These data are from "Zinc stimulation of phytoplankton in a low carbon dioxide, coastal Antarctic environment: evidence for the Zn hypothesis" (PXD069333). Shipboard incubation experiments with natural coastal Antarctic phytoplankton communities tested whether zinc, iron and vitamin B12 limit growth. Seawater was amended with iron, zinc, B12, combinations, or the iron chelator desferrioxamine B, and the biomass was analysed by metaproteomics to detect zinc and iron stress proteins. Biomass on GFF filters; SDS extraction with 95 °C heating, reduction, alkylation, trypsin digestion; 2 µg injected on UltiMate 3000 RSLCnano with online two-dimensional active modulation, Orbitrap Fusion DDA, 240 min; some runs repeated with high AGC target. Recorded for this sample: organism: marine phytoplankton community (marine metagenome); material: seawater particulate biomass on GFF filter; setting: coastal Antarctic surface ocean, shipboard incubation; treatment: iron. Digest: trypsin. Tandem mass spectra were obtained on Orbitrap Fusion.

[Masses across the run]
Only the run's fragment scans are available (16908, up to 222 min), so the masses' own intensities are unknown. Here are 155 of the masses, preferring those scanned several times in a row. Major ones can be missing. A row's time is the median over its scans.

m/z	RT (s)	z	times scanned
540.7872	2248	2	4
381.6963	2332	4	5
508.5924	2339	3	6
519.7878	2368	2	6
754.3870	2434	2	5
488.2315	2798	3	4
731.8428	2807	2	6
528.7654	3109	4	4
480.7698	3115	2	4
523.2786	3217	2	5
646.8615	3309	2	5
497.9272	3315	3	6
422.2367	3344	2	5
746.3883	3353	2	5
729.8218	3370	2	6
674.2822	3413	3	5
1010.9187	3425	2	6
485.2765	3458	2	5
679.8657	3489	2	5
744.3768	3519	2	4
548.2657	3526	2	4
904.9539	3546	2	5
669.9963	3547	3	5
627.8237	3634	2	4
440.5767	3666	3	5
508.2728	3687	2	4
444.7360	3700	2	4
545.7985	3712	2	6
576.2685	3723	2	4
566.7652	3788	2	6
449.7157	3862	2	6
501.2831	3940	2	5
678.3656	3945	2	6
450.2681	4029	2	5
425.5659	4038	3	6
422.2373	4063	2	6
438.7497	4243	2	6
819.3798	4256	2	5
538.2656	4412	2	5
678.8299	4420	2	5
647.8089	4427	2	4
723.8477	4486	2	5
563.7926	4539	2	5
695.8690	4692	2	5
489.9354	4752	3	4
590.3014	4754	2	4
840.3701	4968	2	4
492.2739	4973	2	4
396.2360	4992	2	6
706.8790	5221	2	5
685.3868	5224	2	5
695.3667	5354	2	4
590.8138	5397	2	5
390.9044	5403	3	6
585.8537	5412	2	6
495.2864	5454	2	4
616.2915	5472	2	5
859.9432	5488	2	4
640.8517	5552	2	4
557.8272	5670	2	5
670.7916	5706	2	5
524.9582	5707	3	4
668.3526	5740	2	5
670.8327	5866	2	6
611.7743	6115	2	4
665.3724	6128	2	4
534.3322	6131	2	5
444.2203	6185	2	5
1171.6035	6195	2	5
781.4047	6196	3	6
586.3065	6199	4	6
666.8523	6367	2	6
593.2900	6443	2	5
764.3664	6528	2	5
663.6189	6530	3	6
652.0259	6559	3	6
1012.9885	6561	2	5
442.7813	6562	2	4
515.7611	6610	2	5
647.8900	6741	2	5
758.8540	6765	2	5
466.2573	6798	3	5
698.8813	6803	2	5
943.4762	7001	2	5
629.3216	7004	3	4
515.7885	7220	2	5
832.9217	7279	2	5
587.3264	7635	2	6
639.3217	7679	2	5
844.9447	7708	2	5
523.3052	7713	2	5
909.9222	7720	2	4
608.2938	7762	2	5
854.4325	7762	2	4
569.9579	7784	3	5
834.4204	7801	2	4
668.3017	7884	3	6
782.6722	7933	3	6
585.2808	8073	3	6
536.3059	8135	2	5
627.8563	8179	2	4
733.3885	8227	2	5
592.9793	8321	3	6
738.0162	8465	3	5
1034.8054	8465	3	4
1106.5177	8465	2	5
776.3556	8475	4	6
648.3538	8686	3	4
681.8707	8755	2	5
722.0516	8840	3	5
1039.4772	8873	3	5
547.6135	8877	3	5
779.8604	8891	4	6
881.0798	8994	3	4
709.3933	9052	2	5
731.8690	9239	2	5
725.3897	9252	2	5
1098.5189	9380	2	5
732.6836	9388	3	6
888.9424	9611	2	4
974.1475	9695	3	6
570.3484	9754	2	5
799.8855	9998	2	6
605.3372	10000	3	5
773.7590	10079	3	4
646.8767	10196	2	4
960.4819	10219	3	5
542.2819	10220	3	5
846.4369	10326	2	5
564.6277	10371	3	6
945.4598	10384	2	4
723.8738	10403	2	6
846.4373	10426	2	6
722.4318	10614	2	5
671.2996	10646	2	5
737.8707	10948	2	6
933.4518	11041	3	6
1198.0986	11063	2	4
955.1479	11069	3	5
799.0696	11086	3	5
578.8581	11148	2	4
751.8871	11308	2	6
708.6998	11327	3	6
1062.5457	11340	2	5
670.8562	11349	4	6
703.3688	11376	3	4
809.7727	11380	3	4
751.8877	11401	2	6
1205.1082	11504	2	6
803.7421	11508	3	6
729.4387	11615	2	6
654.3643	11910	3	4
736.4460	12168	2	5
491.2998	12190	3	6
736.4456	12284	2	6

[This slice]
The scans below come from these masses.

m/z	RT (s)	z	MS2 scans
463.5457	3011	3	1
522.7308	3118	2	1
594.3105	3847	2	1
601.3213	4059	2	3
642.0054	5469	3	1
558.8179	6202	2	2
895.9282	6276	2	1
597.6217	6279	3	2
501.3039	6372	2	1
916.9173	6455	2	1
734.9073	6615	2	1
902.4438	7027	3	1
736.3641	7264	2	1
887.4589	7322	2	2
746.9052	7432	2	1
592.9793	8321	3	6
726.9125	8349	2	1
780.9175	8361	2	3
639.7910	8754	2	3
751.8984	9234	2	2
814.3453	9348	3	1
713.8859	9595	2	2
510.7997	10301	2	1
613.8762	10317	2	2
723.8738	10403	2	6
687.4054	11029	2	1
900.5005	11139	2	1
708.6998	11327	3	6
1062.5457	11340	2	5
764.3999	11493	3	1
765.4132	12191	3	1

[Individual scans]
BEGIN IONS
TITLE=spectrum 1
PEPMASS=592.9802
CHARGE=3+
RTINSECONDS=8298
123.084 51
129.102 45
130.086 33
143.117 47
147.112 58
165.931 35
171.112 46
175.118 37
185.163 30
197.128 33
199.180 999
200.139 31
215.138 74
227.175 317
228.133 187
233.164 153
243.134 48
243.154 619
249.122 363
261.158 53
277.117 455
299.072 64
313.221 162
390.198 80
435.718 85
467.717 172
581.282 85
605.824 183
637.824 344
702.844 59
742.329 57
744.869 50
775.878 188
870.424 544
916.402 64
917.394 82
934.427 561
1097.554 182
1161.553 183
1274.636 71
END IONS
Explained peaks: 147.112 (y1); 934.427 (y7); 467.717 (y7(2+)); 1161.553 (y10); 581.282 (y10(2+)); 1274.636 (y11); 637.824 (y11(2+)); 775.878 (y13(2+)); 227.175 (b2); 129.102 (y1-H2O); 130.086 (y1-NH3); 870.424 (y7-CH4SO); 917.394 (y7-NH3); 435.718 (y7-CH4SO(2+)); 1097.554 (y10-CH4SO); 605.824 (y11-CH4SO(2+)); 199.180 (a2); 143.117 (internal LG-CO); 171.112 (internal LG); 215.138 (internal EL-CO); 228.133 (internal LGG); 233.164 (internal LF-CO); 243.134 (internal EL); 249.122 (internal FE-CO); 261.158 (internal LF); 277.117 (internal FE); 390.198 (internal LFE)
Possible peptides: {"LLFELGGIPEREM[+15.9949]EK": "35%", "none of these": "65%"}

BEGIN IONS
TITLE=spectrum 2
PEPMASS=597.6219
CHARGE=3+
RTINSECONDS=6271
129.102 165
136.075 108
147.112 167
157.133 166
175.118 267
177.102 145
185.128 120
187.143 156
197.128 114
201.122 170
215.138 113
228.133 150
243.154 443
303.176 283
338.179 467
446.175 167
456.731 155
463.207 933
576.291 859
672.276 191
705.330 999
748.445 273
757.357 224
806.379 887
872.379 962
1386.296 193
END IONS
Explained peaks: 175.118 (y1); 303.176 (y2); 463.207 (y3); 576.291 (y4); 705.330 (y5); 806.379 (y6); 201.122 (b2); 338.179 (b3); 757.357 (b8); 872.379 (b9); 446.175 (y3-NH3); 187.143 (internal LT-CO); 197.128 (internal LT-H2O); 215.138 (internal LT)
Possible peptides: {"TVHGFSGADLTEIC[+57.0215]QR": "99%"}

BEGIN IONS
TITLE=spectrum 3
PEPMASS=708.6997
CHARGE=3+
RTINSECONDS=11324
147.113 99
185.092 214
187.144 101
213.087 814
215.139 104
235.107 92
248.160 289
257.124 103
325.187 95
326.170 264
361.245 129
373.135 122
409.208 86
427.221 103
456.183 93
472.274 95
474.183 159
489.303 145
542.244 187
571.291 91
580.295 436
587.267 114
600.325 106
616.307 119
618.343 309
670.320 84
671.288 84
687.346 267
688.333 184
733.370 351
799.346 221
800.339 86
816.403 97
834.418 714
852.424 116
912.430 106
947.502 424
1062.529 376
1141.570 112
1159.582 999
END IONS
Explained peaks: 147.113 (y1); 248.160 (y2); 361.245 (y3); 489.303 (y4); 618.343 (y5); 733.370 (y6); 834.418 (y7); 947.502 (y8); 1062.529 (y9); 1159.582 (y10); 580.295 (y10(2+)); 215.139 (b2); 852.424 (b8); 472.274 (y4-NH3); 816.403 (y7-H2O); 1141.570 (y10-H2O); 571.291 (y10-H2O(2+)); 325.187 (b3-H2O); 326.170 (b3-NH3); 687.346 (b7-H2O); 688.333 (b7-NH3); 187.144 (a2); 185.092 (internal PD-CO); 213.087 (internal PD); 235.107 (internal FS); 257.124 (internal QGA); 373.135 (internal DEQ); 427.221 (internal PDLT); 474.183 (internal TDEQ); 542.244 (internal PDLTD); 671.288 (internal PDLTDE)
Possible peptides: {"LTQGAFSFLPDLTDEQITK": "99%"}

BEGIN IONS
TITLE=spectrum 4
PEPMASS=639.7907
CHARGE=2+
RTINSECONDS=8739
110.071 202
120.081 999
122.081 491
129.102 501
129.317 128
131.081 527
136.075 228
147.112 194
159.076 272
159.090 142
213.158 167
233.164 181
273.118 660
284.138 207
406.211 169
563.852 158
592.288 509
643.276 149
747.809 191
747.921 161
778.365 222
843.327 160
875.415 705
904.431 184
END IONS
Explained peaks: 147.112 (y1); 406.211 (y4); 592.288 (y5); 778.365 (y6); 875.415 (y7); 159.076 (b2); 273.118 (b3); 129.102 (y1-H2O); 131.081 (a2); 284.138 (internal PW); 159.090 (immonium W)
Possible peptides: {"SANMPWWAGMK": "99%"}

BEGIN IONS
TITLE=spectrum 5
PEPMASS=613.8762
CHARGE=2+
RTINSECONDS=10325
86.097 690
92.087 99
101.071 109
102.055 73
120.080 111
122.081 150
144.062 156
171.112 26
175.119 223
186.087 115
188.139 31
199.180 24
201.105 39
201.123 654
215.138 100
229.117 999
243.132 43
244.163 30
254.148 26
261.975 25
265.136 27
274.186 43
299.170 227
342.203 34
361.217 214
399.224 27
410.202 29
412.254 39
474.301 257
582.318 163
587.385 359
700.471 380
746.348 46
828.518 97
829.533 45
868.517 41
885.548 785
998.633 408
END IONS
Explained peaks: no assignments
Possible peptides: no peptide assigned

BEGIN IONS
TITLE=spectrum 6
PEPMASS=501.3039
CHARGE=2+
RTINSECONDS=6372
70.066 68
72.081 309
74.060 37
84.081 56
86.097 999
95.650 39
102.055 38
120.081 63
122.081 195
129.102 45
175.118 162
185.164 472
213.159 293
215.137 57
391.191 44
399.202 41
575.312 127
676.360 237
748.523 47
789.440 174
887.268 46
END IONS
Explained peaks: 175.118 (y1); 391.191 (y3); 575.312 (y5); 676.360 (y6); 789.440 (y7); 213.159 (b2); 185.164 (a2); 215.137 (internal IT); 72.081 (immonium V); 74.060 (immonium T); 86.097 (immonium L/I)
Possible peptides: {"LVITALTDR": "90%"}

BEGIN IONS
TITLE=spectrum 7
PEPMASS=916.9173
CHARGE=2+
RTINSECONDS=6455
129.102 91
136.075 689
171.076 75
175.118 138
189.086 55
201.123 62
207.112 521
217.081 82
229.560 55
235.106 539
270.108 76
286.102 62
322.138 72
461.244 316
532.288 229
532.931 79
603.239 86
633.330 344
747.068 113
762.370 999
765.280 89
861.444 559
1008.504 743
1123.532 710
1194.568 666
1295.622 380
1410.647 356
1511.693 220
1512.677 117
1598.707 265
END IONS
Explained peaks: 175.118 (y1); 461.244 (y4); 532.288 (y5); 633.330 (y6); 762.370 (y7); 861.444 (y8); 1008.504 (y9); 1123.532 (y10); 1194.568 (y11); 1295.622 (y12); 1410.647 (y13); 1511.693 (y14); 1598.707 (y15); 235.106 (b2); 322.138 (b3); 207.112 (a2); 171.076 (internal ST-H2O); 189.086 (internal ST); 217.081 (internal TD); 136.075 (immonium Y)
Possible peptides: {"YASTDTADFVETATANR": "99%"}

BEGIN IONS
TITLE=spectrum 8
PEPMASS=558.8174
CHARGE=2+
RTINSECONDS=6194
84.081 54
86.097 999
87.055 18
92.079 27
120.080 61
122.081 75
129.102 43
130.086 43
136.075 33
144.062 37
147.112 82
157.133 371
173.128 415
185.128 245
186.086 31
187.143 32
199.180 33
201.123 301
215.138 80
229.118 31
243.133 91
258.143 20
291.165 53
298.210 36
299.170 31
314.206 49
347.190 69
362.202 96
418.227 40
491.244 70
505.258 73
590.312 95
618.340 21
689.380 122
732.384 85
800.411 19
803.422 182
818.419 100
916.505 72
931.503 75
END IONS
Explained peaks: 147.112 (y1); 347.190 (y3); 418.227 (y4); 505.258 (y5); 618.340 (y6); 732.384 (y7); 803.422 (y8); 916.505 (y9); 201.123 (b2); 314.206 (b3); 129.102 (y1-H2O); 130.086 (y1-NH3); 258.143 (y2-H2O); 173.128 (a2); 157.133 (internal IA-CO); 185.128 (internal IA); 186.086 (internal AN); 298.210 (internal LIA); 299.170 (internal IAN); 84.081 (immonium K-NH3); 86.097 (immonium L/I); 87.055 (immonium N)
Possible peptides: {"SLIANLSAAEK": "99%"}

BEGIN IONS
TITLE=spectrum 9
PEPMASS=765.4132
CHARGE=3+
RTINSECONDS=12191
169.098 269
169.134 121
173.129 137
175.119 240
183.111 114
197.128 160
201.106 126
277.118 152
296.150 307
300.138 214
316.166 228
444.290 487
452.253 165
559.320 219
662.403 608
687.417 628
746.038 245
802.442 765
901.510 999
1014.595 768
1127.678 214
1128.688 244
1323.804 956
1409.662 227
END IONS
Explained peaks: 175.119 (y1); 444.290 (y4); 559.320 (y5); 687.417 (y6); 802.442 (y7); 901.510 (y8); 1014.595 (y9); 1127.678 (y10); 1323.804 (y12); 662.403 (y12(2+)); 300.138 (b3); 201.106 (a2); 169.098 (internal PA); 169.134 (internal PV-CO); 197.128 (internal PV); 277.118 (internal FE); 316.166 (internal PAF); 1128.688 (y10 13C)
Possible peptides: {"MPAFFETFPVILVDKDGIVR": "99%"}

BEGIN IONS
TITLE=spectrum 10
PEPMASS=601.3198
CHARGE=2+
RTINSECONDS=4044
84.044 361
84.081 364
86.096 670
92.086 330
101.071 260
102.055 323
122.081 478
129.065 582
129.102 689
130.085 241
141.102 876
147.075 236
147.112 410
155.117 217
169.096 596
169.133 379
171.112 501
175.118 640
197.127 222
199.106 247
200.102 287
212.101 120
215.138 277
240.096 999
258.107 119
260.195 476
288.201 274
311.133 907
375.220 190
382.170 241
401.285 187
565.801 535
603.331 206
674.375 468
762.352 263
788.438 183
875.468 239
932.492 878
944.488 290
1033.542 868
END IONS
Explained peaks: 175.118 (y1); 288.201 (y2); 401.285 (y3); 788.438 (y6); 875.468 (y7); 932.492 (y8); 1033.542 (y9); 565.801 (y10(2+)); 169.096 (b2); 141.102 (a2); 86.096 (immonium L/I)
Possible peptides: {"APTGSNC[+71.0371]VLLR": "70%", "none of these": "30%"}

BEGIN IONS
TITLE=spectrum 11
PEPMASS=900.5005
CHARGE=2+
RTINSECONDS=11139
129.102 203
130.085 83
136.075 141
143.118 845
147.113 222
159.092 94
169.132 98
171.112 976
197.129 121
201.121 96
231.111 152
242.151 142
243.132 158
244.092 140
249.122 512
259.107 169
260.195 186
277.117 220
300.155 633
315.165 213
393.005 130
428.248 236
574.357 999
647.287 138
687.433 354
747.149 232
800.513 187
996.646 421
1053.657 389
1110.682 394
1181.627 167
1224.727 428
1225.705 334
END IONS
Explained peaks: 147.113 (y1); 260.195 (y2); 574.357 (y5); 687.433 (y6); 800.513 (y7); 996.646 (y9); 1053.657 (y10); 1110.682 (y11); 1224.727 (y12); 171.112 (b2); 300.155 (b3); 129.102 (y1-H2O); 130.085 (y1-NH3); 143.118 (a2); 169.132 (internal PV-CO); 197.129 (internal PV); 201.121 (internal IS); 243.132 (internal IE); 244.092 (internal EN); 249.122 (internal EF-CO); 259.107 (internal EF-H2O); 277.117 (internal EF); 315.165 (internal ISN); 428.248 (internal LISN)
Possible peptides: {"GIEFENGGPVLISNLIK": "99%"}

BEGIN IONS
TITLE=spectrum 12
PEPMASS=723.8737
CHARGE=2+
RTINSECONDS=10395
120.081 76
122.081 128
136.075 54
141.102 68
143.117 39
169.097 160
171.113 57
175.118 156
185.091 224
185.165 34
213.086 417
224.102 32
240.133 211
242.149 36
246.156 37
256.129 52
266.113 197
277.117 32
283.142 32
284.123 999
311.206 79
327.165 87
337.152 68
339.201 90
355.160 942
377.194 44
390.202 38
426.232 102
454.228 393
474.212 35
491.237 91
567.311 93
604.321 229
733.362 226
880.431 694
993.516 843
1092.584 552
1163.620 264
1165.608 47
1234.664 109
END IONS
Explained peaks: 175.118 (y1); 246.156 (y2); 377.194 (y3); 491.237 (y4); 604.321 (y5); 733.362 (y6); 880.431 (y7); 993.516 (y8); 1092.584 (y9); 1163.620 (y10); 1234.664 (y11); 213.086 (b2); 284.123 (b3); 355.160 (b4); 454.228 (b5); 567.311 (b6); 474.212 (y4-NH3); 266.113 (b3-H2O); 337.152 (b4-H2O); 185.091 (a2); 256.129 (a3); 327.165 (a4); 426.232 (a5); 141.102 (internal PA-CO); 143.117 (internal AV-CO); 169.097 (internal PA); 171.113 (internal AV); 240.133 (internal PAA); 242.149 (internal AAV); 277.117 (internal FE); 339.201 (internal PAAV); 390.202 (internal LFE); 120.081 (immonium F)
Possible peptides: {"DPAAVLFEINMAR": "99%"}

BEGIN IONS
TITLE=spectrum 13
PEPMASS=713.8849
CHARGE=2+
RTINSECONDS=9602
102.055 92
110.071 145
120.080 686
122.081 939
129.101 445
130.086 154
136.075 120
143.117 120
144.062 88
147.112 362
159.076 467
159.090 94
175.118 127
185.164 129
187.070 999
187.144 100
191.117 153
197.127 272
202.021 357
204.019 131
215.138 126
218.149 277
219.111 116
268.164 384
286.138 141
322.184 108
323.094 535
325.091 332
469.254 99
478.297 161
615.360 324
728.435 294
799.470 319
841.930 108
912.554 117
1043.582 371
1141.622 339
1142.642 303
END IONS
Explained peaks: 147.112 (y1); 218.149 (y2); 478.297 (y4); 615.360 (y5); 728.435 (y6); 799.470 (y7); 912.554 (y8); 1141.622 (y10); 187.070 (b2); 286.138 (b3); 129.101 (y1-H2O); 130.086 (y1-NH3); 159.076 (a2); 322.184 (internal ALH); 469.254 (internal ALHF); 110.071 (immonium H); 120.080 (immonium F)
Possible peptides: {"DAVNDLALHFLAK": "99%"}

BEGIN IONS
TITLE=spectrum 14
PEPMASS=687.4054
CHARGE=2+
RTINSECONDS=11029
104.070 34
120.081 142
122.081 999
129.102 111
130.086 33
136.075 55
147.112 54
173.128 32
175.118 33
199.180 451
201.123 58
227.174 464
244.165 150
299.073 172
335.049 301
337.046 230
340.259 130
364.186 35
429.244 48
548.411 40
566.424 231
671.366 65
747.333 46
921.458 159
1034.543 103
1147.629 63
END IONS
Explained peaks: 147.112 (y1); 244.165 (y2); 429.244 (y4); 671.366 (y6); 921.458 (y8); 1034.543 (y9); 1147.629 (y10); 227.174 (b2); 340.259 (b3); 129.102 (y1-H2O); 130.086 (y1-NH3); 199.180 (a2); 173.128 (internal LS-CO); 201.123 (internal LS); 364.186 (internal LSY); 136.075 (immonium Y)
Possible peptides: {"LLLLSYLEGQPK": "99%"}

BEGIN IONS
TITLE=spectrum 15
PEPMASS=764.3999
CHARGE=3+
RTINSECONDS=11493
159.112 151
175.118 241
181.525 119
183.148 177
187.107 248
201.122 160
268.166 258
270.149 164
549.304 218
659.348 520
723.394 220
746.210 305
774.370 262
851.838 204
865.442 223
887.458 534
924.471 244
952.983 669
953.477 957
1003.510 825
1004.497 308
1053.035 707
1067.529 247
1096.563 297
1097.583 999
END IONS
Explained peaks: 175.118 (y1); 659.348 (y5); 774.370 (y6); 887.458 (y7); 1097.583 (y9); 549.304 (y9(2+)); 924.471 (y16(2+)); 952.983 (y17(2+)); 1003.510 (y18(2+)); 1053.035 (y19(2+)); 1096.563 (y20(2+)); 187.107 (b2); 268.166 (b3-H2O); 159.112 (a2); 201.122 (internal VT); 953.477 (y17(2+) 13C)
Possible peptides: {"VSVTGSAESLIQPLLDNQLER plus a sodium ion in place of a proton (+21.982 Da), site not determined": "90%"}

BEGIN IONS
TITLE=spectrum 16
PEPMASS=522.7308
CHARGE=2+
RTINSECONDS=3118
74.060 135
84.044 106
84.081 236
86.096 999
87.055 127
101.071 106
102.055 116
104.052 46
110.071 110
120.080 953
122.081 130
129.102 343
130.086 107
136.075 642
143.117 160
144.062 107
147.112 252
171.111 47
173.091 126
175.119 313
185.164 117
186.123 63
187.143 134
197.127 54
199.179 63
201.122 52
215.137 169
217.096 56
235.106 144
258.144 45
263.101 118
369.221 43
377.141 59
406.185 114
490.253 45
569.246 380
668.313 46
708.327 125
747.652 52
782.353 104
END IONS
Explained peaks: 175.119 (y1); 406.185 (y3); 569.246 (y4); 668.313 (y5); 782.353 (y6); 263.101 (b2); 377.141 (b3); 235.106 (a2); 87.055 (immonium N); 120.080 (immonium F); 136.075 (immonium Y)
Possible peptides: {"FDNVYGC[+71.0371]R": "75%", "none of these": "25%"}

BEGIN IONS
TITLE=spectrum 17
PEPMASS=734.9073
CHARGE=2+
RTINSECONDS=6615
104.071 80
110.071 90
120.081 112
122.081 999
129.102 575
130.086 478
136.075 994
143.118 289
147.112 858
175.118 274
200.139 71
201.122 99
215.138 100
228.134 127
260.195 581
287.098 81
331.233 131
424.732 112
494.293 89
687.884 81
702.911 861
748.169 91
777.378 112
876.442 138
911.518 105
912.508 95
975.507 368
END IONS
Explained peaks: 147.112 (y1); 260.195 (y2); 331.233 (y3); 494.293 (y4); 876.442 (b8); 975.507 (b9); 129.102 (y1-H2O); 130.086 (y1-NH3); 911.518 (b9-CH4SO); 201.122 (internal TV); 136.075 (immonium Y)
Possible peptides: {"KTVTAM[+15.9949]DIVYALK": "90%"}

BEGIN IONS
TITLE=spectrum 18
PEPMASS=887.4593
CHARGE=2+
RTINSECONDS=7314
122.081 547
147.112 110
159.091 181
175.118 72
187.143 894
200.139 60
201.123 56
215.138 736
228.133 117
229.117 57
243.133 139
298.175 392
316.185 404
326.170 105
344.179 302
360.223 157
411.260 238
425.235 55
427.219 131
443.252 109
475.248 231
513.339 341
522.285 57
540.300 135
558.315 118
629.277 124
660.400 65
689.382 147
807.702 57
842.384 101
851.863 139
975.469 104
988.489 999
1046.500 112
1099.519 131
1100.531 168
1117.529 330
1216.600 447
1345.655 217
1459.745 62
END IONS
Explained peaks: 147.112 (y1); 360.223 (y3); 689.382 (y6); 988.489 (y9); 1117.529 (y10); 1216.600 (y11); 215.138 (b2); 316.185 (b3); 558.315 (b5); 1099.519 (y10-H2O); 298.175 (b3-H2O); 411.260 (b4-H2O); 540.300 (b5-H2O); 187.143 (a2); 201.123 (internal SI); 229.117 (internal EV); 243.133 (internal LE); 326.170 (internal VEP); 344.179 (internal TLE); 443.252 (internal TLEV); 629.277 (internal PSDSIE); 1100.531 (y10-H2O 13C)
Possible peptides: {"TITLEVEPSDSIENVK": "50%", "TITLEVEPSDSLENVK": "50%"}
The sequence fits with Ile and with Leu.

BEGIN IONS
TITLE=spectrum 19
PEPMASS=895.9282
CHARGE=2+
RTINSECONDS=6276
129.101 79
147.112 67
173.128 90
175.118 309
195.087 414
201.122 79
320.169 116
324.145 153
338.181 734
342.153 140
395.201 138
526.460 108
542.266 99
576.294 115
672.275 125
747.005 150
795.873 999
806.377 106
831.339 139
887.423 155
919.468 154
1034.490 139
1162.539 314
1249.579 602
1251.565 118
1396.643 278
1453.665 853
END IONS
Same neutral mass as scan 2, in a different charge state and at about the same time. Recurring here: scan 2's b2, b3, y1, y4 and y6.
Explained peaks: 175.118 (y1); 576.294 (y4); 806.377 (y6); 919.468 (y7); 1034.490 (y8); 1162.539 (y10); 1249.579 (y11); 1396.643 (y12); 1453.665 (y13); 795.873 (y14(2+)); 201.122 (b2); 338.181 (b3); 395.201 (b4); 542.266 (b5); 320.169 (b3-H2O); 173.128 (a2); 195.087 (internal HG); 342.153 (internal HGF)
Possible peptides: {"TVHGFSGADLTEIC[+57.0215]QR": "99%"}

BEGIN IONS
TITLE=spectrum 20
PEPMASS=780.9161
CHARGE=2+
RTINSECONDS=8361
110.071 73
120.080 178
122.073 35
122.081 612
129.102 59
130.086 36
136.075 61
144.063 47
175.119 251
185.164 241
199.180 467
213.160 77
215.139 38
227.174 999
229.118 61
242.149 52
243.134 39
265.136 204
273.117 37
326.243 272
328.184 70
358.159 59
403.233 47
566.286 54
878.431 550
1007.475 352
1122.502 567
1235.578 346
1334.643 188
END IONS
Explained peaks: 175.119 (y1); 403.233 (y3); 566.286 (y4); 878.431 (y7); 1007.475 (y8); 1122.502 (y9); 1235.578 (y10); 213.160 (b2); 326.243 (b3); 273.117 (y2-NH3); 185.164 (a2); 199.180 (internal LI-CO); 227.174 (internal LI); 229.118 (internal LD); 358.159 (internal LDE); 136.075 (immonium Y)
Possible peptides: {"VLILDEPTNYLDR": "99%"}

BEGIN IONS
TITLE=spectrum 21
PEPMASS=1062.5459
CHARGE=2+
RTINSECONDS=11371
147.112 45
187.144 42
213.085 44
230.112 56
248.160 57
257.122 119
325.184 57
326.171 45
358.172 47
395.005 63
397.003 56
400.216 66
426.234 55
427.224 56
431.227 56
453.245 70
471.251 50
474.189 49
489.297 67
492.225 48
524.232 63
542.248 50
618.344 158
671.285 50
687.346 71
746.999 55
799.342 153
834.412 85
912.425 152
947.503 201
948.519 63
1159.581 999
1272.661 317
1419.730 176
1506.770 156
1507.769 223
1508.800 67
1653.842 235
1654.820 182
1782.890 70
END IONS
The same neutral mass as scan 3, at another charge. Recurring here: that scan's y1, y2, y4, y5, y7, y8 and y10.
Explained peaks: 147.112 (y1); 248.160 (y2); 489.297 (y4); 618.344 (y5); 834.412 (y7); 947.503 (y8); 1159.581 (y10); 1272.661 (y11); 1419.730 (y12); 1653.842 (y14); 400.216 (b4); 471.251 (b5); 325.184 (b3-H2O); 326.171 (b3-NH3); 453.245 (b5-H2O); 687.346 (b7-H2O); 187.144 (a2); 213.085 (internal PD); 230.112 (internal TQ); 257.122 (internal QGA); 358.172 (internal TQGA); 671.285 (internal PDLTDE)
Possible peptides: {"LTQGAFSFLPDLTDEQITK": "99%"}

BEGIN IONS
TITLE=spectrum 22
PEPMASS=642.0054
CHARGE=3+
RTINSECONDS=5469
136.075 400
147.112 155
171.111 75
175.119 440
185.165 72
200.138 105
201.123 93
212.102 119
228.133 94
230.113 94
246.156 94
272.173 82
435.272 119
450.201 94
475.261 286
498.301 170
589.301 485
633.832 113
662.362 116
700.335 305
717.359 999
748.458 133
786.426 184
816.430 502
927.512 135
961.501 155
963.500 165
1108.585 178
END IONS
Explained peaks: 175.119 (y1); 246.156 (y2); 475.261 (y4); 589.301 (y5); 717.359 (y6); 816.430 (y7); 963.500 (y8); 200.138 (b2); 498.301 (b5); 961.501 (b9); 1108.585 (b10); 700.335 (y6-NH3); 212.102 (internal TQ-H2O); 228.133 (internal NL); 230.113 (internal TQ); 136.075 (immonium Y)
Possible peptides: {"KAANLYTQAFVQNTQAR": "99%"}

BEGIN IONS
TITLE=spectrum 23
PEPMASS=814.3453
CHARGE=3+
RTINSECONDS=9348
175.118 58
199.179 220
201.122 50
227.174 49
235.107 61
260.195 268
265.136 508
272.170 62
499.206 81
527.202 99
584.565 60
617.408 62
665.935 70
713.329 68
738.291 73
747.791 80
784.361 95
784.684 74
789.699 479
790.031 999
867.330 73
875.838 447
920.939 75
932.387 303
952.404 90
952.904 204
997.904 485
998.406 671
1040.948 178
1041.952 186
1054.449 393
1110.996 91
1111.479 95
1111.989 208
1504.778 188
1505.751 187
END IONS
Explained peaks: no assignments
Possible peptides: no confident match

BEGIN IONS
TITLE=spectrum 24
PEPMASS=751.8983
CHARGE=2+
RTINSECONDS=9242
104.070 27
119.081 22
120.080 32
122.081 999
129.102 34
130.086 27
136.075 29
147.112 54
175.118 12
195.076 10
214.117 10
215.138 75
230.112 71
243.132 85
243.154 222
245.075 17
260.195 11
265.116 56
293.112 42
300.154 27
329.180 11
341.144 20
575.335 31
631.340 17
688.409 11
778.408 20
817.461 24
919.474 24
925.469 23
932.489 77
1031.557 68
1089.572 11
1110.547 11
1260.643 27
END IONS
Explained peaks: 147.112 (y1); 260.195 (y2); 575.335 (y5); 817.461 (y7); 932.489 (y8); 1031.557 (y9); 243.132 (b2); 129.102 (y1-H2O); 130.086 (y1-NH3); 215.138 (a2); 329.180 (internal TQV)
Possible peptides: {"LETQVDELSDLIK": "99%"}

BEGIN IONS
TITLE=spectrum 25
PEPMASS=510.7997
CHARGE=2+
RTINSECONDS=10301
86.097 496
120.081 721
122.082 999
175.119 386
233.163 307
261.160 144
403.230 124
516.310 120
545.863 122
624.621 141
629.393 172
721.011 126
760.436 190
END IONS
Explained peaks: 175.119 (y1); 403.230 (y3); 516.310 (y4); 629.393 (y5); 760.436 (y6); 261.160 (b2); 233.163 (a2); 86.097 (immonium L/I); 120.081 (immonium F)
Possible peptides: {"FLMLLIDR": "99%"}

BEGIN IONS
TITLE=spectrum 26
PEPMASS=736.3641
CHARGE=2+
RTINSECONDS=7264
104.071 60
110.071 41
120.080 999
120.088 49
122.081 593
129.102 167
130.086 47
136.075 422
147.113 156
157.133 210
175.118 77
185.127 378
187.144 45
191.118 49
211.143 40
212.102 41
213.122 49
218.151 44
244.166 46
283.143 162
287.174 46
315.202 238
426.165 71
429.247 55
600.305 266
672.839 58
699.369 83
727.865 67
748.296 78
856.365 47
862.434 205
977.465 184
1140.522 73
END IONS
Explained peaks: 147.113 (y1); 218.151 (y2); 315.202 (y3); 429.247 (y4); 600.305 (y6); 699.369 (y7); 862.434 (y8); 977.465 (y9); 1140.522 (y10); 185.127 (b2); 129.102 (y1-H2O); 130.086 (y1-NH3); 157.133 (a2); 727.865 (prec-NH3(2+)); 212.102 (internal NP); 426.165 (internal FYD); 120.080 (immonium F); 136.075 (immonium Y)
Possible peptides: {"LAFYDYVGNNPAK": "99%"}

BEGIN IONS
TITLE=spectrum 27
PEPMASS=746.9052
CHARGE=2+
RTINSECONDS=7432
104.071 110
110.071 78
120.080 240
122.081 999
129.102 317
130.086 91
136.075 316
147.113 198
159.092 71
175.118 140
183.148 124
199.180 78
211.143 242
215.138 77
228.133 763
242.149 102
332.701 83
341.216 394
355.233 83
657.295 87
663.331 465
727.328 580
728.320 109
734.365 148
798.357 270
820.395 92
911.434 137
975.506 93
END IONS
Explained peaks: 175.118 (y1); 727.328 (y7); 798.357 (y8); 911.434 (y9); 228.133 (b2); 341.216 (b3); 663.331 (y7-CH4SO); 734.365 (y8-CH4SO); 975.506 (y10-CH4SO); 355.233 (internal LLQ); 110.071 (immonium H)
Possible peptides: {"LNLLQLAPGGHM[+15.9949]GR": "85%", "none of these": "15%"}

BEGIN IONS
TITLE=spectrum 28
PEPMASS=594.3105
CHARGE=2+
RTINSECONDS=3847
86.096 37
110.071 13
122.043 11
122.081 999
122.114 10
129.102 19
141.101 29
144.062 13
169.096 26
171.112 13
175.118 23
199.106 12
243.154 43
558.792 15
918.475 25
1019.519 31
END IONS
Explained peaks: 175.118 (y1); 918.475 (y8); 1019.519 (y9); 558.792 (y10(2+)); 169.096 (b2); 141.101 (a2); 86.096 (immonium L/I)
Possible peptides: {"APTGSNC[+57.0215]VLLR": "90%"}

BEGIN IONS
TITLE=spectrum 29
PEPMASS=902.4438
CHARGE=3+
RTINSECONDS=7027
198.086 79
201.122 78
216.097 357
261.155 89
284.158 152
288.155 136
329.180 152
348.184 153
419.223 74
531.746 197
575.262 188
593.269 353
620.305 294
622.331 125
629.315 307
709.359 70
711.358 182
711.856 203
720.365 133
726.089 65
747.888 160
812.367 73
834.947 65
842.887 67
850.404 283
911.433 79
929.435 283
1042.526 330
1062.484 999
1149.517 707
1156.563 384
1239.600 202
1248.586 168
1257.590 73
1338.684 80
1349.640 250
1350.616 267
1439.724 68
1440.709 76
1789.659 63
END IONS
Explained peaks: 261.155 (y3); 348.184 (y4); 419.223 (y5); 593.269 (y6); 850.404 (y9); 1062.484 (y11); 531.746 (y11(2+)); 1149.517 (y12); 575.262 (y12(2+)); 1248.586 (y13); 1349.640 (y14); 216.097 (b2); 329.180 (b3); 622.331 (b6); 709.359 (b7); 929.435 (b9); 1042.526 (b10); 1156.563 (b11); 629.315 (b12(2+)); 198.086 (b2-H2O); 911.433 (b9-H2O); 1239.600 (b12-H2O); 620.305 (b12-H2O(2+)); 1338.684 (b13-H2O); 1439.724 (b14-H2O); 1440.709 (b14-NH3); 720.365 (b14-H2O(2+)); 201.122 (internal TV); 284.158 (internal VSP); 288.155 (internal TVS)
Possible peptides: {"TNLVGHSGYLNTVTVSPDGSLC[+71.0371]ASGGK": "90%"}

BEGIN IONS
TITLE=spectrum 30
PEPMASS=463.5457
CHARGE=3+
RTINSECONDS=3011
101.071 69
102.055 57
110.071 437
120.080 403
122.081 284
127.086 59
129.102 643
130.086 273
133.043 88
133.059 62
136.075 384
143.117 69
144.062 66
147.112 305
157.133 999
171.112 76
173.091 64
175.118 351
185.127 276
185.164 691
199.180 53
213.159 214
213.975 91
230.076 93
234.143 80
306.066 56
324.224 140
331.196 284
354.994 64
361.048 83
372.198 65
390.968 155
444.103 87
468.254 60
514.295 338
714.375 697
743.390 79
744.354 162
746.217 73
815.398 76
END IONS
Explained peaks: 147.112 (y1); 234.143 (y2); 331.196 (y3); 468.254 (y4); 815.398 (y7); 185.127 (b2); 129.102 (y1-H2O); 130.086 (y1-NH3); 157.133 (a2); 102.055 (immonium E); 110.071 (immonium H); 120.080 (immonium F); 133.043 (immonium C(cam))
Possible peptides: {"AINDC[+57.0215]AFEHPSK": "99%"}

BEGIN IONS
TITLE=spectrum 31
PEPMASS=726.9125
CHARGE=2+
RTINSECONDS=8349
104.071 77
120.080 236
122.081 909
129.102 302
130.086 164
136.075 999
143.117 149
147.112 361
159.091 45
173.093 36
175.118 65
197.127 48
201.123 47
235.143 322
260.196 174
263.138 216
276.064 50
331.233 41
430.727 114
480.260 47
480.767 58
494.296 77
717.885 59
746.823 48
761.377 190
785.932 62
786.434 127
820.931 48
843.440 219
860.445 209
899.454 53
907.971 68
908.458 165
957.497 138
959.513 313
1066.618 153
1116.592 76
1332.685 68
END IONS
Against scan 17, the neutral mass is about 15.99 Da lighter. The peaks in common include scan 17's y1, y2, y3 and y4. Moved by the same mass: scan 17's b8 to 860.445, b9 to 959.513.
Explained peaks: 147.112 (y1); 260.196 (y2); 331.233 (y3); 494.296 (y4); 860.445 (b8); 430.727 (b8(2+)); 959.513 (b9); 480.260 (b9(2+)); 129.102 (y1-H2O); 130.086 (y1-NH3); 173.093 (internal TA); 201.123 (internal TV); 235.143 (internal VY-CO); 263.138 (internal VY); 136.075 (immonium Y)
Possible peptides: {"KTVTAMDIVYALK": "90%"}

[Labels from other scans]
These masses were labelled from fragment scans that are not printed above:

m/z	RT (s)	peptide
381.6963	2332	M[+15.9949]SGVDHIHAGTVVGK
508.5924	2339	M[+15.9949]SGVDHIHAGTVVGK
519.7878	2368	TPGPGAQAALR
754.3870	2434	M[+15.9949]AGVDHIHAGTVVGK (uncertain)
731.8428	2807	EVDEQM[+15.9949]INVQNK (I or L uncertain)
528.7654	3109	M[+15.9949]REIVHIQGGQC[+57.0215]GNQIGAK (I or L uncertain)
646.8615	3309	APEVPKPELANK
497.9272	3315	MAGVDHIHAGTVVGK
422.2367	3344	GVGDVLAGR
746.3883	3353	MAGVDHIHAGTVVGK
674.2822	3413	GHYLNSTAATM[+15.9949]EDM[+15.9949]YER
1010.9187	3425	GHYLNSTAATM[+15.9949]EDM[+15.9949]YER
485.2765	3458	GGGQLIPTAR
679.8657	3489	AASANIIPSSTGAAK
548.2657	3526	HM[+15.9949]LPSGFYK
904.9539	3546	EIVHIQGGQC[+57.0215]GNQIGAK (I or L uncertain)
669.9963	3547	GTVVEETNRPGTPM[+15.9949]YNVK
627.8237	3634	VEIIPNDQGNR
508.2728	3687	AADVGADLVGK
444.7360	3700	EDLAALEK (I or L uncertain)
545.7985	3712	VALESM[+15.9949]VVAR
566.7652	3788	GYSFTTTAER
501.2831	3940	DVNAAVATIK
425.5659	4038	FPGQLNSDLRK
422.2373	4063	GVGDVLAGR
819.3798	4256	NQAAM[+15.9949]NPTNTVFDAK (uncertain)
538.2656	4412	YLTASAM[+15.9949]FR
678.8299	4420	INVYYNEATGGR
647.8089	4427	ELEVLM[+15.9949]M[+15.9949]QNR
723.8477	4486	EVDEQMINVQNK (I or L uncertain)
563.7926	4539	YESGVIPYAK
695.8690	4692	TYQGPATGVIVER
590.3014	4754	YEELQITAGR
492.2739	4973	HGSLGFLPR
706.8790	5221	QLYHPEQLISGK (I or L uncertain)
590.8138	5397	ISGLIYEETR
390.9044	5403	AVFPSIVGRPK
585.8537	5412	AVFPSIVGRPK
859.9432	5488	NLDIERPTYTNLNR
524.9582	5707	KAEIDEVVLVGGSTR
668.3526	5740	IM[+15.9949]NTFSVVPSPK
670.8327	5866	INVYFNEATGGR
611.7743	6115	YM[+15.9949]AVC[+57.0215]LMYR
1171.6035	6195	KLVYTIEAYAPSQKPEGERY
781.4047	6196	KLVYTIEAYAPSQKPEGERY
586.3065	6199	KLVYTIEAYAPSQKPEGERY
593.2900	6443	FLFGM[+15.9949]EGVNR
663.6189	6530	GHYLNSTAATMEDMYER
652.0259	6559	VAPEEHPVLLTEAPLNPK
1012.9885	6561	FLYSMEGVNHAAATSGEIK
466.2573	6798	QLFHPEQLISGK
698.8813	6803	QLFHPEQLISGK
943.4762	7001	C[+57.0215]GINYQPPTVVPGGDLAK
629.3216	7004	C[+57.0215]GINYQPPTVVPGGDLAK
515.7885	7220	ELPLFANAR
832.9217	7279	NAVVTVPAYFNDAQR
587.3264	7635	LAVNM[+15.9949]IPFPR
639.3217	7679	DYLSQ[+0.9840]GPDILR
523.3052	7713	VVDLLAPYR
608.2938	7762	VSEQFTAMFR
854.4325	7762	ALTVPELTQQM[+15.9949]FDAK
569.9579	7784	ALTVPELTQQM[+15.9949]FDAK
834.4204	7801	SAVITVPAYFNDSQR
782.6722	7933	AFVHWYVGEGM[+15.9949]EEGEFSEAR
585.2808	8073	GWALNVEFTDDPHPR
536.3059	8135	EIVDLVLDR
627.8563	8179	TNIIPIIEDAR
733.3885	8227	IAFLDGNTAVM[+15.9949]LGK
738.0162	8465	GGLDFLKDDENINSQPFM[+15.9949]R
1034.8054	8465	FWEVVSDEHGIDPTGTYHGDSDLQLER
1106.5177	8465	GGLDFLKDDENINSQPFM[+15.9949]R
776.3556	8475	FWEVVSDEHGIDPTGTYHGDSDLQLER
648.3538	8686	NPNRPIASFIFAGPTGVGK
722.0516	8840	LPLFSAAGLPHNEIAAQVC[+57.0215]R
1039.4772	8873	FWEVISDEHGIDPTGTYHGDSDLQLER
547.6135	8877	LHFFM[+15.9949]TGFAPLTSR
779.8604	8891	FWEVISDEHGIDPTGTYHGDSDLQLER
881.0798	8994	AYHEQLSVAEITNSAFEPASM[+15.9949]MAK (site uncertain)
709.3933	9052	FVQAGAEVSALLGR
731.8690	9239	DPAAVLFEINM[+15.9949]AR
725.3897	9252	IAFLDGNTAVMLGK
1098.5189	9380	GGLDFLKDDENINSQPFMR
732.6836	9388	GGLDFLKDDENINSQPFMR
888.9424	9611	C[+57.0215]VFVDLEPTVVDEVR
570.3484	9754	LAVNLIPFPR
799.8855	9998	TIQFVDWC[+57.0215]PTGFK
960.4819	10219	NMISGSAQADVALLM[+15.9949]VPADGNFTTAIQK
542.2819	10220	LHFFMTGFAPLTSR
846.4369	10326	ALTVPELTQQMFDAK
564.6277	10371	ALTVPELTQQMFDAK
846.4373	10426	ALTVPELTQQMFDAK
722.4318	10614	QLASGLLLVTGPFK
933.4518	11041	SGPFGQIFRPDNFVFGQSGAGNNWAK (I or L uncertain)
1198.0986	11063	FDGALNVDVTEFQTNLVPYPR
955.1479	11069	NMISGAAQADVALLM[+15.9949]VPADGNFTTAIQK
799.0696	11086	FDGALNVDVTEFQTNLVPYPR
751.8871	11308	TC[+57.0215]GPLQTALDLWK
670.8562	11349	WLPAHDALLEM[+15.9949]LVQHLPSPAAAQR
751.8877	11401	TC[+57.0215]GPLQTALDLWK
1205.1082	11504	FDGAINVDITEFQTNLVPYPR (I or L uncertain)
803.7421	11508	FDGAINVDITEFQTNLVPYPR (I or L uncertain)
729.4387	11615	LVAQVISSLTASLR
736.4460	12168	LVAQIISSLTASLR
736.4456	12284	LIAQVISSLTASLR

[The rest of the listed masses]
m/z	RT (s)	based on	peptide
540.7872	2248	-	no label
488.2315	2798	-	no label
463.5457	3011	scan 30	AINDC[+57.0215]AFEHPSK
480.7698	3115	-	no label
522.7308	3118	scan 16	FDNVYGC[+71.0371]R (uncertain)
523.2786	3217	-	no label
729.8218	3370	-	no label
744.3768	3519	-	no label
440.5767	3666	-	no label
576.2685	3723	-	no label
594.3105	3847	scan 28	APTGSNC[+57.0215]VLLR
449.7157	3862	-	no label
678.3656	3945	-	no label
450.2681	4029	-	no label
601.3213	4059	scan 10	APTGSNC[+71.0371]VLLR (uncertain)
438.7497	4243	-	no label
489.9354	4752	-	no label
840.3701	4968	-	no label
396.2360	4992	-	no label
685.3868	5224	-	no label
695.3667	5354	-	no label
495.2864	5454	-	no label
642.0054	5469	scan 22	KAANLYTQAFVQNTQAR
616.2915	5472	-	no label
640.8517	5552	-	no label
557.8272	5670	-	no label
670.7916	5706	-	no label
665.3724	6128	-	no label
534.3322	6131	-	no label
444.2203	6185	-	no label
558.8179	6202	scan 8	SLIANLSAAEK
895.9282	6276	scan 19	TVHGFSGADLTEIC[+57.0215]QR
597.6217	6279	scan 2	TVHGFSGADLTEIC[+57.0215]QR
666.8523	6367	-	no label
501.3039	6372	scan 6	LVITALTDR
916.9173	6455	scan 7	YASTDTADFVETATANR
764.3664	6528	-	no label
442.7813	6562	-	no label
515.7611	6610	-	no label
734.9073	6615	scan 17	KTVTAM[+15.9949]DIVYALK
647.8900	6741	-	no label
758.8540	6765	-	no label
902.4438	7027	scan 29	TNLVGHSGYLNTVTVSPDGSLC[+71.0371]ASGGK
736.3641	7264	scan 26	LAFYDYVGNNPAK
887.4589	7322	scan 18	TITLEVEPSDSIENVK (I or L uncertain)
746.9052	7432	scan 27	LNLLQLAPGGHM[+15.9949]GR
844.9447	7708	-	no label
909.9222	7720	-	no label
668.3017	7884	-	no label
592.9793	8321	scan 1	LLFELGGIPEREM[+15.9949]EK (only a guess)
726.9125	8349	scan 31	KTVTAMDIVYALK
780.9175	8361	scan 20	VLILDEPTNYLDR
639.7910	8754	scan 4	SANMPWWAGMK
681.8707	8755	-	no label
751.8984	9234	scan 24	LETQVDELSDLIK
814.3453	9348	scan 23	no label
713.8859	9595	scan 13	DAVNDLALHFLAK
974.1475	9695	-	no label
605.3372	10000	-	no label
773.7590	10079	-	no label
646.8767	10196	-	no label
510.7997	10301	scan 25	FLMLLIDR
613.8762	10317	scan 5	no label
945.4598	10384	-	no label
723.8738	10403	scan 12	DPAAVLFEINMAR
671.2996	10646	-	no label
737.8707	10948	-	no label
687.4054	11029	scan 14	LLLLSYLEGQPK
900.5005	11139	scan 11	GIEFENGGPVLISNLIK
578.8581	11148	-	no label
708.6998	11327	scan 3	LTQGAFSFLPDLTDEQITK
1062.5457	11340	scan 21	LTQGAFSFLPDLTDEQITK
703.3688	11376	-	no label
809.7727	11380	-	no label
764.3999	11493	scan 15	VSVTGSAESLIQPLLDNQLER + a sodium ion in place of a proton (+21.982 Da) (site open)
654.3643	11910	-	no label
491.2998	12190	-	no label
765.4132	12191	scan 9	MPAFFETFPVILVDKDGIVR